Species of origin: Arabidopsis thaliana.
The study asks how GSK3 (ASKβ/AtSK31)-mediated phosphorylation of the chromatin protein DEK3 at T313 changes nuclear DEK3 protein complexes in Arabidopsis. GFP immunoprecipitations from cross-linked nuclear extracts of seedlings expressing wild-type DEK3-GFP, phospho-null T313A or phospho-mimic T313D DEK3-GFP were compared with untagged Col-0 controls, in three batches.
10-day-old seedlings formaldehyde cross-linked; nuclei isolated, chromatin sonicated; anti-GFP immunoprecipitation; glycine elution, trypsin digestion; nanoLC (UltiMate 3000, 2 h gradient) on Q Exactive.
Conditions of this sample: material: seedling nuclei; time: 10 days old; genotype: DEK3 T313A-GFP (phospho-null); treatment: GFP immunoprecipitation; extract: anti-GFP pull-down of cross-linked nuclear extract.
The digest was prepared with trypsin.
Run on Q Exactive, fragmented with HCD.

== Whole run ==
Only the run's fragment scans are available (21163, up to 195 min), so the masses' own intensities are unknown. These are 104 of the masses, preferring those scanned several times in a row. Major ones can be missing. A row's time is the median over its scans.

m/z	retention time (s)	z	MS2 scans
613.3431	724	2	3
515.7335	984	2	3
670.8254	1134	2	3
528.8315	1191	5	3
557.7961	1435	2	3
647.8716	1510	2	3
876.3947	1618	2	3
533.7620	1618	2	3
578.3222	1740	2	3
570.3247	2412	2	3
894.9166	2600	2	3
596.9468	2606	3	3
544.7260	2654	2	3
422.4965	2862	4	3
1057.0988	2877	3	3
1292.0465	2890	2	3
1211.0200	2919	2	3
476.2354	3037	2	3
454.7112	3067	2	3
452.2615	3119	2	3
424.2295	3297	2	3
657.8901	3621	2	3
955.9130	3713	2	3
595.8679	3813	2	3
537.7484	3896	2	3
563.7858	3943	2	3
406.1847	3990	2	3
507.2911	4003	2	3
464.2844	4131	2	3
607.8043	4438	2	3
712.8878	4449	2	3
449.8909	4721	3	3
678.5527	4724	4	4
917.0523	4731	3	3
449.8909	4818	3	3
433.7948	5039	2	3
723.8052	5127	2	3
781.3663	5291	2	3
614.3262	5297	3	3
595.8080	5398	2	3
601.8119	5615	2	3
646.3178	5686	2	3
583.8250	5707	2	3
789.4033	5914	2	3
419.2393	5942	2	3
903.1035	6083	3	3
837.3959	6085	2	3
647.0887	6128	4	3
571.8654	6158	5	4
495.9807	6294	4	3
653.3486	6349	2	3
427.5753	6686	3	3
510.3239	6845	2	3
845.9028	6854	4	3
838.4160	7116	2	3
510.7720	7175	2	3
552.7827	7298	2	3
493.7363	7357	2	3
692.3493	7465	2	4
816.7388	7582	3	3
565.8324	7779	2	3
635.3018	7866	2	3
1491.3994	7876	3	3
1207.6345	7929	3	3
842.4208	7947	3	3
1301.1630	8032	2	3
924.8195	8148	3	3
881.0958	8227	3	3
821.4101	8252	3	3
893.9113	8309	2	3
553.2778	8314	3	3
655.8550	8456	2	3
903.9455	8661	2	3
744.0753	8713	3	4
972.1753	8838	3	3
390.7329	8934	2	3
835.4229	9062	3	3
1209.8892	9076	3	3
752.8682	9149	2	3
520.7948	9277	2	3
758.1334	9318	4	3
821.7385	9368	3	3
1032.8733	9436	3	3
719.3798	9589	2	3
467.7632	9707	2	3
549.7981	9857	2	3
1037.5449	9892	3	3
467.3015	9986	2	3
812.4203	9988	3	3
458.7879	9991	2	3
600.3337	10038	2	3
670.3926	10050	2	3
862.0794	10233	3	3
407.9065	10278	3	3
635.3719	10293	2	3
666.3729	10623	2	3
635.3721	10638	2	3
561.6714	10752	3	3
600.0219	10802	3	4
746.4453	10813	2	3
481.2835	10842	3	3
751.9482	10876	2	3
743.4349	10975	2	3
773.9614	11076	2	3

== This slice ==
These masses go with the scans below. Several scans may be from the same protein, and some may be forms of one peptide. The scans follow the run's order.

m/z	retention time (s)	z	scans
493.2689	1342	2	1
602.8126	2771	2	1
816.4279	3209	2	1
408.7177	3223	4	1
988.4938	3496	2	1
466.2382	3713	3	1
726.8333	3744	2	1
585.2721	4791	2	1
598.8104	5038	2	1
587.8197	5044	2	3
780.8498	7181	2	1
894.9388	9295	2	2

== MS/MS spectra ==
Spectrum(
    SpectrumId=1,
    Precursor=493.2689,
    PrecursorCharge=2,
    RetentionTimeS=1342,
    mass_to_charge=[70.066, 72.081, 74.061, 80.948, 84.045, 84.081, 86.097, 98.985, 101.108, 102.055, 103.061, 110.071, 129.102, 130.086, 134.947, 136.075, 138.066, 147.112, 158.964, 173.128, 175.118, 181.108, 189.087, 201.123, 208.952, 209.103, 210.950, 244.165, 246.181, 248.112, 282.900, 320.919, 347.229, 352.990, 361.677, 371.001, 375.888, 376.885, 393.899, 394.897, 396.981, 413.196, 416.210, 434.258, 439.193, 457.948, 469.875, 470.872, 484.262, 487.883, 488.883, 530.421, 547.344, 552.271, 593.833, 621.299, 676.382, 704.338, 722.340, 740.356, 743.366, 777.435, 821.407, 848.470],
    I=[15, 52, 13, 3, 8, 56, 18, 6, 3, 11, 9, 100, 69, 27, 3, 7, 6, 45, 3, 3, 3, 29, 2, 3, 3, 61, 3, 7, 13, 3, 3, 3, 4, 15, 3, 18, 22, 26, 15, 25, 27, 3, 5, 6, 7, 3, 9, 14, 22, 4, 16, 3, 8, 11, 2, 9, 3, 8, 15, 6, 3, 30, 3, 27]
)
Peak assignments:
* 147.112 = y1 +K
* 246.181 = y2 +V
* 347.229 = y3 +T
* 434.258 = y4 +S
* 547.344 = y5 +L
* 676.382 = y6 +E
* 777.435 = y7 +T
* 848.470 = y8 +A
* 209.103 = b2 +HA
* 439.193 = b4 +TE
* 552.271 = b5 +L
* 740.356 = b7 +ST
* 129.102 = y1-18
* 130.086 = y1-17
* 621.299 = b6-18
* 722.340 = b7-18
* 361.677 = b7-18(2+)
* 821.407 = b8-18
* 181.108 = a2
* 484.262 = p-18(2+)
* 173.128 = int LS-28
* 189.087 = int ST
* 201.123 = int LS
* 72.081 = immonium V
* 74.061 = immonium T
* 84.045 = immonium E-18
* 84.081 = immonium K-17
* 86.097 = immonium L/I
* 101.108 = immonium K
* 102.055 = immonium E
* 110.071 = immonium H
Ranked matches:
  HATELSTVK: confident, 99%
Source protein: hypothetical protein (AT9943_LOCUS13397, A0A7G2EWN5)

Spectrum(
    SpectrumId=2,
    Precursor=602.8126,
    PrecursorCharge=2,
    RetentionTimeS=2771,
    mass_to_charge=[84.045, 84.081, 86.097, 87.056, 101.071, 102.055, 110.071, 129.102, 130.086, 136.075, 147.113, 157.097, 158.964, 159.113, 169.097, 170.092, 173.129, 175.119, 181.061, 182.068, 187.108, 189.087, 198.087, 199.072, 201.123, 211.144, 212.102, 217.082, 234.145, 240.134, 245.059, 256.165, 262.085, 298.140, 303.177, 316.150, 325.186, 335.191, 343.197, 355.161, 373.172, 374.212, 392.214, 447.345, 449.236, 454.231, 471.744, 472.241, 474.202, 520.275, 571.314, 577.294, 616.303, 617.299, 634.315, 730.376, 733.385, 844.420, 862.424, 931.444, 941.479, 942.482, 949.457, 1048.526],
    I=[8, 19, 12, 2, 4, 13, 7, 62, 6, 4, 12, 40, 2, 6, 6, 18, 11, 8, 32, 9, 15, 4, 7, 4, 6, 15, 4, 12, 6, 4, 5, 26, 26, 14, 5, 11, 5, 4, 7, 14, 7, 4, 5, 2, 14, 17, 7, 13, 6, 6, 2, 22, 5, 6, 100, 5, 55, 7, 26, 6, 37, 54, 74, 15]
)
Peak assignments:
* 147.113 = y1 +K
* 234.145 = y2 +S
* 335.191 = y3 +T
* 392.214 = y4 +G
* 449.236 = y5 +G
* 520.275 = y6 +A
* 577.294 = y7 +G
* 634.315 = y8 +G
* 733.385 = y9 +V
* 862.424 = y10 +E
* 949.457 = y11 +S
* 1048.526 = y12 +V
* 157.097 = b2 +GV
* 256.165 = b3 +V
* 343.197 = b4 +S
* 472.241 = b5 +E
* 571.314 = b6 +V
* 130.086 = y1-17
* 616.303 = y8-18
* 844.420 = y10-18
* 931.444 = y11-18
* 325.186 = b4-18
* 454.231 = b5-18
* 129.102 = a2
* 159.113 = int VS-28
* 169.097 = int VS-18
* 187.108 = int VS
* 189.087 = int TS
* 199.072 = int SE-18
* 217.082 = int SE
* 298.140 = int VSE-18
* 316.150 = int VSE
* 373.172 = int SEVG
* 84.045 = immonium E-18
* 84.081 = immonium K-17
* 102.055 = immonium E
Ranked matches:
  GVVSEVGGAGGTSK: confident, 99%
Source protein: hypothetical protein (AT9943_LOCUS13397, A0A7G2EWN5)

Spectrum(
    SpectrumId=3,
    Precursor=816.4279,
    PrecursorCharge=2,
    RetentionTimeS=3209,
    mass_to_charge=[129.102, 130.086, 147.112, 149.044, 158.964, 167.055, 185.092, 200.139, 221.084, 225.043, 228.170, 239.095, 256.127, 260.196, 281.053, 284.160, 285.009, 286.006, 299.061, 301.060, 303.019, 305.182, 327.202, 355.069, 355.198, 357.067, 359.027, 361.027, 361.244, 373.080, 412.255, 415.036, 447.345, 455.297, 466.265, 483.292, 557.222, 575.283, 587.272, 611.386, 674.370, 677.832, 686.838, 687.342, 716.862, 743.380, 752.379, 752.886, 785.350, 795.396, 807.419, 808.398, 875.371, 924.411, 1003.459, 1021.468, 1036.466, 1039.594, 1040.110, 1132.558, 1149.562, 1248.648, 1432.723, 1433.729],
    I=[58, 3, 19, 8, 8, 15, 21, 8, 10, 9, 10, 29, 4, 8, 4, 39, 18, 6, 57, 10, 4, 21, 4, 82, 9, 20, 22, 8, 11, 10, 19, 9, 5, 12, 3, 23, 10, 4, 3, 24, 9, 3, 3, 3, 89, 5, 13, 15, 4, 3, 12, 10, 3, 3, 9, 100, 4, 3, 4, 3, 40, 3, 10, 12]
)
Peak assignments:
* 147.112 = y1 +K
* 260.196 = y2 +L
* 361.244 = y3 +T
* 674.370 = y6 +PTD
* 924.411 = y8 +TC[+45.9877]
* 1021.468 = y9 +P
* 1149.562 = y10 +K
* 575.283 = y10(2+)
* 1432.723 = y13 +P[+15.9949]AV
* 716.862 = y13(2+)
* 752.379 = y14(2+) +A
* 200.139 = b2 +KA
* 483.292 = b5 +P[+15.9949]AV
* 611.386 = b6 +K
* 686.838 = b13(2+)
* 743.380 = b14(2+) +L
* 129.102 = y1-18
* 130.086 = y1-17
* 1003.459 = y9-18
* 466.265 = b5-17
* 677.832 = b13-18(2+)
* 455.297 = a5
* 807.419 = p-18(2+)
* 185.092 = int AP[+15.9949]
* 228.170 = int VK
* 256.127 = int AP[+15.9949]A
* 284.160 = int P[+15.9949]AV
* 327.202 = int KPT
* 355.198 = int AP[+15.9949]AV
* 412.255 = int P[+15.9949]AVK
* 687.342 = b13(2+) M+1
* 752.886 = y14(2+) M+1
* 1433.729 = y13 M+1
Ranked matches:
  KAP[+15.9949]AVKPTC[+45.9877]PTDTLK: possible, 40%
  another sequence or form: possible, 60%
Source protein: At2g45180 (At2g45180, Q42044), if the peptide is right

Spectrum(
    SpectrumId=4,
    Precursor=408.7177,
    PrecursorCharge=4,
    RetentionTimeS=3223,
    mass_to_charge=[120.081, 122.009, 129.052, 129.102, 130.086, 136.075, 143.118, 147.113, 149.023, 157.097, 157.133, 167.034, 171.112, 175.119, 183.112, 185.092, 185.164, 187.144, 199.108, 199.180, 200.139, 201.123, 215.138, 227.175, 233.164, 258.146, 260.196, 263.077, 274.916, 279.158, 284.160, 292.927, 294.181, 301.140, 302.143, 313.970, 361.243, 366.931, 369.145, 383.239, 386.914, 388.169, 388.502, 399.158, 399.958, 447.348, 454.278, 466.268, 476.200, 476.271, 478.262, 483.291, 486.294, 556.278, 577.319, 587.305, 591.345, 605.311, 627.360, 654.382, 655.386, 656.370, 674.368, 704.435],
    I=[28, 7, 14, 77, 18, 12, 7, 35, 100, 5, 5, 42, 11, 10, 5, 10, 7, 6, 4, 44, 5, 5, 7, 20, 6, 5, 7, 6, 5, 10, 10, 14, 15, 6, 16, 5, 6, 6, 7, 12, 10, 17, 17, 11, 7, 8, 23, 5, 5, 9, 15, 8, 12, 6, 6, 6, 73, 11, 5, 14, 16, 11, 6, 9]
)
Peak assignments:
* 147.113 = y1 +K
* 260.196 = y2 +L
* 361.243 = y3 +T
* 476.271 = y4 +D
* 577.319 = y5 +T
* 674.368 = y6 +P
* 200.139 = b2 +KA
* 157.097 = b3(2+) +P[+15.9949]
* 483.291 = b5 +AV
* 129.102 = y1-18
* 130.086 = y1-17
* 183.112 = b2-17
* 466.268 = b5-17
Ranked matches:
  KAP[+15.9949]AVKPTC[+45.9877]PTDTLK: unlikely, 35%
  another sequence or form: likely, 65%
Source protein: At2g45180 (At2g45180, Q42044), if the peptide is right

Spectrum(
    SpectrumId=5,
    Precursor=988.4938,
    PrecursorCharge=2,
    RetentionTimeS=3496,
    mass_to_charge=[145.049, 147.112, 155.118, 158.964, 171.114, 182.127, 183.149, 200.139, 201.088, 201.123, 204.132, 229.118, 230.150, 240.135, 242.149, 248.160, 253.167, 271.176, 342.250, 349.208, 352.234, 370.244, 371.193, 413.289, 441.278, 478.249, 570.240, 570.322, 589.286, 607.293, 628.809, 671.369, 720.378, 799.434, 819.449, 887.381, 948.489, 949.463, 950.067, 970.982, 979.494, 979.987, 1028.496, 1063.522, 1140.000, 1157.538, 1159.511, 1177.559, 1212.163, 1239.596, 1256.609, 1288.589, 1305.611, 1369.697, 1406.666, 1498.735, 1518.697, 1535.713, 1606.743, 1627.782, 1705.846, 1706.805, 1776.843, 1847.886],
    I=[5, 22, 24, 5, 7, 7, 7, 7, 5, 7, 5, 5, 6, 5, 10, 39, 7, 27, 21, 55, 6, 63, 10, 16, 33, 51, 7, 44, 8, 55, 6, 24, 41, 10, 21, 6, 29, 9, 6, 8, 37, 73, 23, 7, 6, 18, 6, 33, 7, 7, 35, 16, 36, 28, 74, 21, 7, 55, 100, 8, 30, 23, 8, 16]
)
Peak assignments:
* 147.112 = y1 +K
* 248.160 = y2 +T
* 349.208 = y3 +T
* 478.249 = y4 +E
* 607.293 = y5 +E
* 720.378 = y6 +I
* 819.449 = y7 +V
* 948.489 = y8 +E
* 1063.522 = y9 +D
* 1177.559 = y10 +N
* 589.286 = y10(2+)
* 1305.611 = y11 +Q
* 1406.666 = y12 +T
* 1535.713 = y13 +E
* 1606.743 = y14 +A
* 1776.843 = y16 +AV
* 1847.886 = y17 +A
* 200.139 = b2 +KA
* 271.176 = b3 +A
* 370.244 = b4 +V
* 441.278 = b5 +A
* 570.322 = b6 +E
* 671.369 = b7 +T
* 799.434 = b8 +Q
* 1028.496 = b10 +ND
* 1157.538 = b11 +E
* 1256.609 = b12 +V
* 628.809 = b12(2+)
* 1369.697 = b13 +I
* 1498.735 = b14 +E
* 1627.782 = b15 +E
* 230.150 = y2-18
* 1288.589 = y11-17
* 1518.697 = y13-17
* 182.127 = b2-18
* 253.167 = b3-18
* 352.234 = b4-18
* 1239.596 = b12-17
* 342.250 = a4
* 413.289 = a5
* 979.494 = p-18(2+)
* 979.987 = p-17(2+)
* 171.114 = int AV
* 201.088 = int AE
* 201.123 = int EV-28
* 229.118 = int EV
* 242.149 = int AAV
* 371.193 = int AVAE
Ranked matches:
  KAAVAETQNDEVIEETTK: confident, 99%
Source protein: Protein HEAT INTOLERANT 4 (HIT4, A2RVJ8)

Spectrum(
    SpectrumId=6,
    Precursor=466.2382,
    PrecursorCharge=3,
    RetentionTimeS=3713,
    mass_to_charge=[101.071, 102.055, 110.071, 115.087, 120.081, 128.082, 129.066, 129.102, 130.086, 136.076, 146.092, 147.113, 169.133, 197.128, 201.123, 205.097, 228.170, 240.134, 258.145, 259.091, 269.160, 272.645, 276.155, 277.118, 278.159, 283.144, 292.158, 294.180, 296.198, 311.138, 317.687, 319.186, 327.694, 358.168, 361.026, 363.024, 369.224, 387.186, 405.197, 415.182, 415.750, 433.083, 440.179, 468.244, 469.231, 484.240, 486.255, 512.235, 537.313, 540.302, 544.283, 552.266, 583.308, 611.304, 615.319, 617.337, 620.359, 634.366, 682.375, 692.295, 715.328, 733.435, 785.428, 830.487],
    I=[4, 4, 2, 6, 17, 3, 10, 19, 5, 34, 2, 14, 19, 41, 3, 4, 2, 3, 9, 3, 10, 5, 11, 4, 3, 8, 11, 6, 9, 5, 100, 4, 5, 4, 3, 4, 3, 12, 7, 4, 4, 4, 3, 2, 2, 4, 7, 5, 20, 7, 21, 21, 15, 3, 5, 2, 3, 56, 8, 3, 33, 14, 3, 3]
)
Peak assignments:
* 147.113 = y1 +K
* 276.155 = y2 +E
* 405.197 = y3 +E
* 552.266 = y4 +F
* 715.328 = y5 +Y
* 358.168 = y5(2+)
* 228.170 = b2 +VK
* 486.255 = b4 +EE
* 583.308 = b5 +P
* 292.158 = b5(2+)
* 682.375 = b6 +V
* 129.102 = y1-18
* 130.086 = y1-17
* 258.145 = y2-18
* 387.186 = y3-18
* 512.235 = y8-17(2+)
* 468.244 = b4-18
* 469.231 = b4-17
* 440.179 = int YFE
* 484.240 = int KEEP
* 102.055 = immonium E
* 120.081 = immonium F
* 136.076 = immonium Y
Ranked matches:
  VKEEPVYFEEK: confident, 99%
Source protein: Protein HEAT INTOLERANT 4 (HIT4, A2RVJ8)

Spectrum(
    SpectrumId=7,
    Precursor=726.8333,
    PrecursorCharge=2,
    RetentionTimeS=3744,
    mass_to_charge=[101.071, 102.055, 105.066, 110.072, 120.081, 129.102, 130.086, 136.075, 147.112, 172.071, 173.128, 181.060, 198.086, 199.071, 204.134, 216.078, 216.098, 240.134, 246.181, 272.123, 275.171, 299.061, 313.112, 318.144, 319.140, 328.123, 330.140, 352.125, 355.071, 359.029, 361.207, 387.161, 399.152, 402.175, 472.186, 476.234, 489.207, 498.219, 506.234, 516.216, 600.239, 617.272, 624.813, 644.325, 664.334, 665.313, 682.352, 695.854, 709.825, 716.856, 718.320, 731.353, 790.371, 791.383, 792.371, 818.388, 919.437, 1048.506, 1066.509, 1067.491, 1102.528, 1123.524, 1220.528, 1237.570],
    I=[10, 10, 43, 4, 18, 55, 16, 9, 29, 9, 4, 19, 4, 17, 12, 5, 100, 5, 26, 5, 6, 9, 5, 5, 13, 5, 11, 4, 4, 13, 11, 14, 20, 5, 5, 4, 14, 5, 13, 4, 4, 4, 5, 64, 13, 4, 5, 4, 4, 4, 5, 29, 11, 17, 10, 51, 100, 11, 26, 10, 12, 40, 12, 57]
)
Peak assignments:
* 147.112 = y1 +K
* 246.181 = y2 +V
* 361.207 = y3 +D
* 476.234 = y4 +D
* 644.325 = y6 +PA
* 731.353 = y7 +S
* 818.388 = y8 +S
* 919.437 = y9 +T
* 1066.509 = y10 +F
* 1123.524 = y11 +G
* 1237.570 = y12 +N
* 216.098 = b2 +SQ
* 330.140 = b3 +N
* 387.161 = b4 +G
* 129.102 = y1-18
* 130.086 = y1-17
* 198.086 = b2-18
* 199.071 = b2-17
* 313.112 = b3-17
* 516.216 = b5-18
* 617.272 = b6-18
* 718.320 = p-17(2+)
* 172.071 = int NG
* 272.123 = int SSP
* 319.140 = int NGF
* 399.152 = int PADD
* 498.219 = int PADDV
* 101.071 = immonium Q
* 120.081 = immonium F
Ranked matches:
  SQNGFTSSPADDVK: confident, 99%
Source protein: Chromatin remodeling protein EBS (EBS, F4JL28)

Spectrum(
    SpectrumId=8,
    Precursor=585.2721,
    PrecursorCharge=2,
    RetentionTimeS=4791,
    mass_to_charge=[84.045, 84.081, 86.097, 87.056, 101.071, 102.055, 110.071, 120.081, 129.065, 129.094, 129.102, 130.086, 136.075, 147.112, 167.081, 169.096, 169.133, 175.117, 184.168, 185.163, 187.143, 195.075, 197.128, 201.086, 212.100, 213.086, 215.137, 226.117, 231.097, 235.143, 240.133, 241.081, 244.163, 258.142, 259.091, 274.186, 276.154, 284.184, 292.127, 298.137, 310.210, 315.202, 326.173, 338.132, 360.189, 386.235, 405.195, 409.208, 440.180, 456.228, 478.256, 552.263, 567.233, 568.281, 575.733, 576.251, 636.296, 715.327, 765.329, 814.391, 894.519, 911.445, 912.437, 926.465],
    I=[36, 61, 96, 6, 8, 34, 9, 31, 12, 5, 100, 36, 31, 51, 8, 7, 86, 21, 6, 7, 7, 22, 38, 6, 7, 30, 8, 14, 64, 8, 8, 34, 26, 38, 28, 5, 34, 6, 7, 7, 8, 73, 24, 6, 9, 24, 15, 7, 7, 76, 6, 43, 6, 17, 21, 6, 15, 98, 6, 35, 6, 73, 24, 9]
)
Relative to scan 6, the neutral mass is about 227.16 Da lighter. The peaks in common include scan 6's y1, y2, y3, y4 and y5. Shifted by that mass: scan 6's b4 to 259.091 (b2 here).
Peak assignments:
* 147.112 = y1 +K
* 276.154 = y2 +E
* 405.195 = y3 +E
* 552.263 = y4 +F
* 715.327 = y5 +Y
* 814.391 = y6 +V
* 911.445 = y7 +P
* 456.228 = y7(2+)
* 259.091 = b2 +EE
* 129.102 = y1-18
* 130.086 = y1-17
* 258.142 = y2-18
* 241.081 = b2-18
* 338.132 = b3-18
* 102.055 = a1
* 231.097 = a2
* 169.133 = int PV-28
* 197.128 = int PV
* 360.189 = int PVY
* 440.180 = int YFE
* 636.296 = int PVYFE
* 84.045 = immonium E-18
* 84.081 = immonium K-17
* 120.081 = immonium F
* 136.075 = immonium Y
Ranked matches:
  EEPVYFEEK: confident, 99%
Source protein: Protein HEAT INTOLERANT 4 (HIT4, A2RVJ8)

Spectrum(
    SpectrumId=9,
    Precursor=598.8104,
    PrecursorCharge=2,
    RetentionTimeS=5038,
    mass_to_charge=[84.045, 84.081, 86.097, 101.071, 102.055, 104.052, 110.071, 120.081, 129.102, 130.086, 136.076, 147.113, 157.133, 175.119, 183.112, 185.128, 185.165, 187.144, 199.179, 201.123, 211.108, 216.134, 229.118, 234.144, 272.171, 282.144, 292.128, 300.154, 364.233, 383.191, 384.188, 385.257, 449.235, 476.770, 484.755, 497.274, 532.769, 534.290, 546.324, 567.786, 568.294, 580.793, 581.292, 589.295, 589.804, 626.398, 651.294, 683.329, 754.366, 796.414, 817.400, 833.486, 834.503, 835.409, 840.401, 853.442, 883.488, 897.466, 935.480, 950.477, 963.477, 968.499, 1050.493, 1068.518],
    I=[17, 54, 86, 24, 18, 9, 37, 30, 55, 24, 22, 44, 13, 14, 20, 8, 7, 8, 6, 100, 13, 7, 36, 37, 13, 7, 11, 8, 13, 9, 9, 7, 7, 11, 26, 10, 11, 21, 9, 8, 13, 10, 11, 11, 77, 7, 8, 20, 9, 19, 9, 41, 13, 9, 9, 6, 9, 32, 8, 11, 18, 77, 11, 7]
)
Peak assignments:
* 147.113 = y1 +K
* 234.144 = y2 +S
* 546.324 = y5 +ALQ
* 683.329 = y6 +D[Cation:Na]
* 796.414 = y7 +L
* 897.466 = y8 +T
* 449.235 = y8(2+)
* 968.499 = y9 +A
* 484.755 = y9(2+)
* 534.290 = y10(2+) +V
* 229.118 = b2 +EV
* 300.154 = b3 +A
* 651.294 = b6 +TLD[Cation:Na]
* 835.409 = b8 +AL
* 963.477 = b9 +Q
* 1050.493 = b10 +S
* 129.102 = y1-18
* 130.086 = y1-17
* 216.134 = y2-18
* 950.477 = y9-18
* 211.108 = b2-18
* 282.144 = b3-18
* 383.191 = b4-18
* 817.400 = b8-18
* 102.055 = a1
* 201.123 = a2
* 935.480 = a9
* 589.804 = p-18(2+)
* 157.133 = int AL-28
* 185.128 = int AL
* 84.045 = immonium E-18
* 84.081 = immonium K-17
* 86.097 = immonium L/I
* 101.071 = immonium Q
Ranked matches:
  EVATLDALQSK plus a sodium ion in place of a proton (+21.982 Da), site not determined: probable, 90%
Source protein: Large ribosomal subunit protein eL27x (RPL27C, P51419)

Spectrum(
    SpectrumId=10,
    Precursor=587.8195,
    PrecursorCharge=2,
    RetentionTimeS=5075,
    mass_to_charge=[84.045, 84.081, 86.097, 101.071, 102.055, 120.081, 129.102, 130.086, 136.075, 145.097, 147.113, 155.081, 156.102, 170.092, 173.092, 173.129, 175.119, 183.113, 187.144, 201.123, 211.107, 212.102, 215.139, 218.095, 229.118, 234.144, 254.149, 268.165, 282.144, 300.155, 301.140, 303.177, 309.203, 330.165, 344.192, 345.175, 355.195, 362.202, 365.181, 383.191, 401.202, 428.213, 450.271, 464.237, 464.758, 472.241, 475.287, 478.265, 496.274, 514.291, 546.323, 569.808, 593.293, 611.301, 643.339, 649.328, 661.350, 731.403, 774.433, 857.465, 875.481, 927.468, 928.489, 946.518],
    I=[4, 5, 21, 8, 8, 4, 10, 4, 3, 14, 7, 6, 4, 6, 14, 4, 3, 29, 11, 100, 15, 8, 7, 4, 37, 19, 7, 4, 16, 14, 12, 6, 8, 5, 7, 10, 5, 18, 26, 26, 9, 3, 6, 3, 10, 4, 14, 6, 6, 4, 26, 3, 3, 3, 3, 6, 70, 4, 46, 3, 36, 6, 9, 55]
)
Relative to scan 9, this peptide measures about 21.98 Da lighter. The peaks in common include scan 9's b2, b3, y1, y2 and y5. Shifted by that mass: that scan's y6 to 661.350, y7 to 774.433, y8 to 875.481, y9 to 946.518.
Peak assignments:
* 147.113 = y1 +K
* 234.144 = y2 +S
* 362.202 = y3 +Q
* 475.287 = y4 +L
* 546.323 = y5 +A
* 661.350 = y6 +D
* 774.433 = y7 +L
* 875.481 = y8 +T
* 946.518 = y9 +A
* 229.118 = b2 +EV
* 300.155 = b3 +A
* 401.202 = b4 +T
* 514.291 = b5 +L
* 129.102 = y1-18
* 130.086 = y1-17
* 344.192 = y3-18
* 345.175 = y3-17
* 643.339 = y6-18
* 857.465 = y8-18
* 464.758 = y9-18(2+)
* 211.107 = b2-18
* 282.144 = b3-18
* 383.191 = b4-18
* 496.274 = b5-18
* 611.301 = b6-18
* 102.055 = a1
* 201.123 = a2
* 145.097 = int AT-28
* 155.081 = int AT-18
* 173.092 = int AT
* 187.144 = int TL-28
* 215.139 = int TL
* 330.165 = int TLD
* 428.213 = int DALQ
* 84.045 = immonium E-18
* 84.081 = immonium K-17
* 86.097 = immonium L/I
* 101.071 = immonium Q
Ranked matches:
  EVATLDALQSK: confident, 99%
Source protein: Large ribosomal subunit protein eL27x (RPL27C, P51419)

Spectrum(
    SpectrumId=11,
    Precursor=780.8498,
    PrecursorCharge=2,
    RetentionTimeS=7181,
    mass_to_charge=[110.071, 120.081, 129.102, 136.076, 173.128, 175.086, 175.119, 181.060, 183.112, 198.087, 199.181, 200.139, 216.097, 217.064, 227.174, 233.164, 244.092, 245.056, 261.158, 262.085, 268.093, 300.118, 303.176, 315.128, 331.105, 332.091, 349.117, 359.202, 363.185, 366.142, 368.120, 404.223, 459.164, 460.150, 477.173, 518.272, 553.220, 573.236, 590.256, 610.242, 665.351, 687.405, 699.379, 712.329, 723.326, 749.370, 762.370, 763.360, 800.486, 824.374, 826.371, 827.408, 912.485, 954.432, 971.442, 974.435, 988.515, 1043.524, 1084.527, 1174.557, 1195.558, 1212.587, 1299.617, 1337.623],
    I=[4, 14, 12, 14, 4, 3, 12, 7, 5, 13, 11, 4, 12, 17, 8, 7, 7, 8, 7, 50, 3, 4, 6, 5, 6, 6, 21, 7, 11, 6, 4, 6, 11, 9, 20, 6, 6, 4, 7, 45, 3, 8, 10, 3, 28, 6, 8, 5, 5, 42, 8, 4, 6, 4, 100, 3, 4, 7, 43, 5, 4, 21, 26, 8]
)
Peak assignments:
* 175.119 = y1 +R
* 303.176 = y2 +Q
* 404.223 = y3 +T
* 553.220 = y4 +C[+45.9877]
* 610.242 = y5 +G
* 723.326 = y6 +L
* 824.374 = y7 +T
* 971.442 = y8 +F
* 1084.527 = y9 +I
* 1212.587 = y10 +Q
* 1299.617 = y11 +S
* 262.085 = b2 +M[+15.9949]N
* 349.117 = b3 +S
* 477.173 = b4 +Q
* 590.256 = b5 +I
* 1195.558 = y10-17
* 198.087 = b2-64
* 245.056 = b2-17
* 331.105 = b3-18
* 332.091 = b3-17
* 459.164 = b4-18
* 460.150 = b4-17
* 573.236 = b5-17
* 216.097 = int SQ
* 233.164 = int IF-28
* 261.158 = int IF
* 120.081 = immonium F
Ranked matches:
  M[+15.9949]NSQIFTLGC[+45.9877]TQR: probable, 90%
Source protein: Protein HEAT INTOLERANT 4 (HIT4, A2RVJ8)

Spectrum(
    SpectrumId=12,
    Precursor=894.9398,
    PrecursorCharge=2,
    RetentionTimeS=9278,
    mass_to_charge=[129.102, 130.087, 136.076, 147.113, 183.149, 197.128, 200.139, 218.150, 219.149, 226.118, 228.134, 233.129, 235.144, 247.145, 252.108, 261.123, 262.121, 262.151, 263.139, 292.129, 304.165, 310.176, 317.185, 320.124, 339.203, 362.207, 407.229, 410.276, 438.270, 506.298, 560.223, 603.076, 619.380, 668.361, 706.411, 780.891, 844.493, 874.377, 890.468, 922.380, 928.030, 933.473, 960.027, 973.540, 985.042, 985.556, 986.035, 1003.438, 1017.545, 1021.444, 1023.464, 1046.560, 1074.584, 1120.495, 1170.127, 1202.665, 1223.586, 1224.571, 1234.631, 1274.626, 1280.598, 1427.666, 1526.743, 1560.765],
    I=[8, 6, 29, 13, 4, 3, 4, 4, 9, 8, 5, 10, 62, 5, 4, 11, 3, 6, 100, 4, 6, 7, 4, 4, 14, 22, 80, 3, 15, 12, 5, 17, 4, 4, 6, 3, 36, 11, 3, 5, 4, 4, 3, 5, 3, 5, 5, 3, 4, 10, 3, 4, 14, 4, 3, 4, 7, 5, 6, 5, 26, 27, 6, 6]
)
Peak assignments:
* 147.113 = y1 +K
* 310.176 = y2 +Y
* 407.229 = y3 +P
* 506.298 = y4 +V
* 619.380 = y5 +L
* 844.493 = y7 +PQ
* 973.540 = y8 +E
* 1074.584 = y9 +T
* 1223.586 = y10 +C[+45.9877]
* 1280.598 = y11 +G
* 1427.666 = y12 +F
* 1526.743 = y13 +V
* 263.139 = b2 +VY
* 362.207 = b3 +V
* 129.102 = y1-18
* 130.087 = y1-17
* 235.144 = a2
* 197.128 = int VP
* 219.149 = int VF-28
* 226.118 = int PQ
* 233.129 = int PY-28
* 247.145 = int VF
* 261.123 = int PY
* 304.165 = int VFG
* 339.203 = int PQL
* 438.270 = int PQLV
* 136.076 = immonium Y
Ranked matches:
  VYVFGC[+45.9877]TEPQLVPYK: probable, 90%
Source protein: Protein HEAT INTOLERANT 4 (HIT4, A2RVJ8)

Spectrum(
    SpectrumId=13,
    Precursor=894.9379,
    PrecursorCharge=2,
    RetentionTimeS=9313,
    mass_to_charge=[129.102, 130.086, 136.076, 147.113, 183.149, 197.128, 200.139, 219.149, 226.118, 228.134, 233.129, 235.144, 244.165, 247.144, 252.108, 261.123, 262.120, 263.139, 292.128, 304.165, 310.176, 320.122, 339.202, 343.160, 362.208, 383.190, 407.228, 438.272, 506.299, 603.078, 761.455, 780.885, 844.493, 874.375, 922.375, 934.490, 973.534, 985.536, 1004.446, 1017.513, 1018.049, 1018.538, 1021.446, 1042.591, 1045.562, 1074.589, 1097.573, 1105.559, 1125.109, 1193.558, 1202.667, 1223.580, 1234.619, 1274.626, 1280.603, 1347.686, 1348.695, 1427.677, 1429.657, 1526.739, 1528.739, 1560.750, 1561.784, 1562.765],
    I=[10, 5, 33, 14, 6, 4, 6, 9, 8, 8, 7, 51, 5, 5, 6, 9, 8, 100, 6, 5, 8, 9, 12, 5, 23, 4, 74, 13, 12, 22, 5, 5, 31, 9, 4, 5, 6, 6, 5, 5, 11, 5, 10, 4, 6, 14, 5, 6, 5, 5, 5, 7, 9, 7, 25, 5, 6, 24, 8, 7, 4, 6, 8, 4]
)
The same precursor as scan 12. Recurring here: scan 12's y4, y7, y8, y9, y10, y11, y12 and y13.
Peak assignments:
* 147.113 = y1 +K
* 310.176 = y2 +Y
* 407.228 = y3 +P
* 506.299 = y4 +V
* 844.493 = y7 +PQL
* 973.534 = y8 +E
* 1074.589 = y9 +T
* 1223.580 = y10 +C[+45.9877]
* 1280.603 = y11 +G
* 1427.677 = y12 +F
* 1526.739 = y13 +V
* 263.139 = b2 +VY
* 362.208 = b3 +V
* 129.102 = y1-18
* 130.086 = y1-17
* 235.144 = a2
* 197.128 = int VP
* 219.149 = int VF-28
* 226.118 = int PQ
* 233.129 = int PY-28
* 247.144 = int VF
* 261.123 = int PY
* 304.165 = int VFG
* 339.202 = int PQL
* 438.272 = int PQLV
* 136.076 = immonium Y
Ranked matches:
  VYVFGC[+45.9877]TEPQLVPYK: probable, 90%
Source protein: Protein HEAT INTOLERANT 4 (HIT4, A2RVJ8)

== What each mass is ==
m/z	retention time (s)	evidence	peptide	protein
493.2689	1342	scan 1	HATELSTVK	hypothetical protein (A0A7G2EWN5)
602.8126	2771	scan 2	GVVSEVGGAGGTSK	hypothetical protein (A0A7G2EWN5)
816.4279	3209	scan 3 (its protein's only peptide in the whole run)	KAP[+15.9949]AVKPTC[+45.9877]PTDTLK (only a guess)	At2g45180 (Q42044), if the peptide is right (rests on one peptide)
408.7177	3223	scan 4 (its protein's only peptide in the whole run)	KAP[+15.9949]AVKPTC[+45.9877]PTDTLK (only a guess)	At2g45180 (Q42044), if the peptide is right (rests on one peptide)
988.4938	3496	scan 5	KAAVAETQNDEVIEETTK	HIT4
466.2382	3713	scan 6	VKEEPVYFEEK	HIT4
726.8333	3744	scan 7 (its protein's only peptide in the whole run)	SQNGFTSSPADDVK	EBS (rests on one peptide)
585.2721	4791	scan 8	EEPVYFEEK	HIT4
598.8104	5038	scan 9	EVATLDALQSK, carrying a sodium ion in place of a proton (+21.982 Da) at an undetermined site	RPL27C
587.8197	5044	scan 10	EVATLDALQSK	RPL27C
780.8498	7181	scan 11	M[+15.9949]NSQIFTLGC[+45.9877]TQR	HIT4
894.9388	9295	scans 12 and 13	VYVFGC[+45.9877]TEPQLVPYK	HIT4

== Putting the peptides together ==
- Scans 1 and 2: 2 peptides of hypothetical protein (AT9943_LOCUS13397, A0A7G2EWN5). These scans cover residues 440-448 and 646-659 of its 804 residues.
- Scans 5, 6, 8, 11, 12 and 13: 5 peptides of Protein HEAT INTOLERANT 4 (HIT4, A2RVJ8). These scans cover residues 16-33, 134-144, 192-206 and 268-280 of its 434 residues.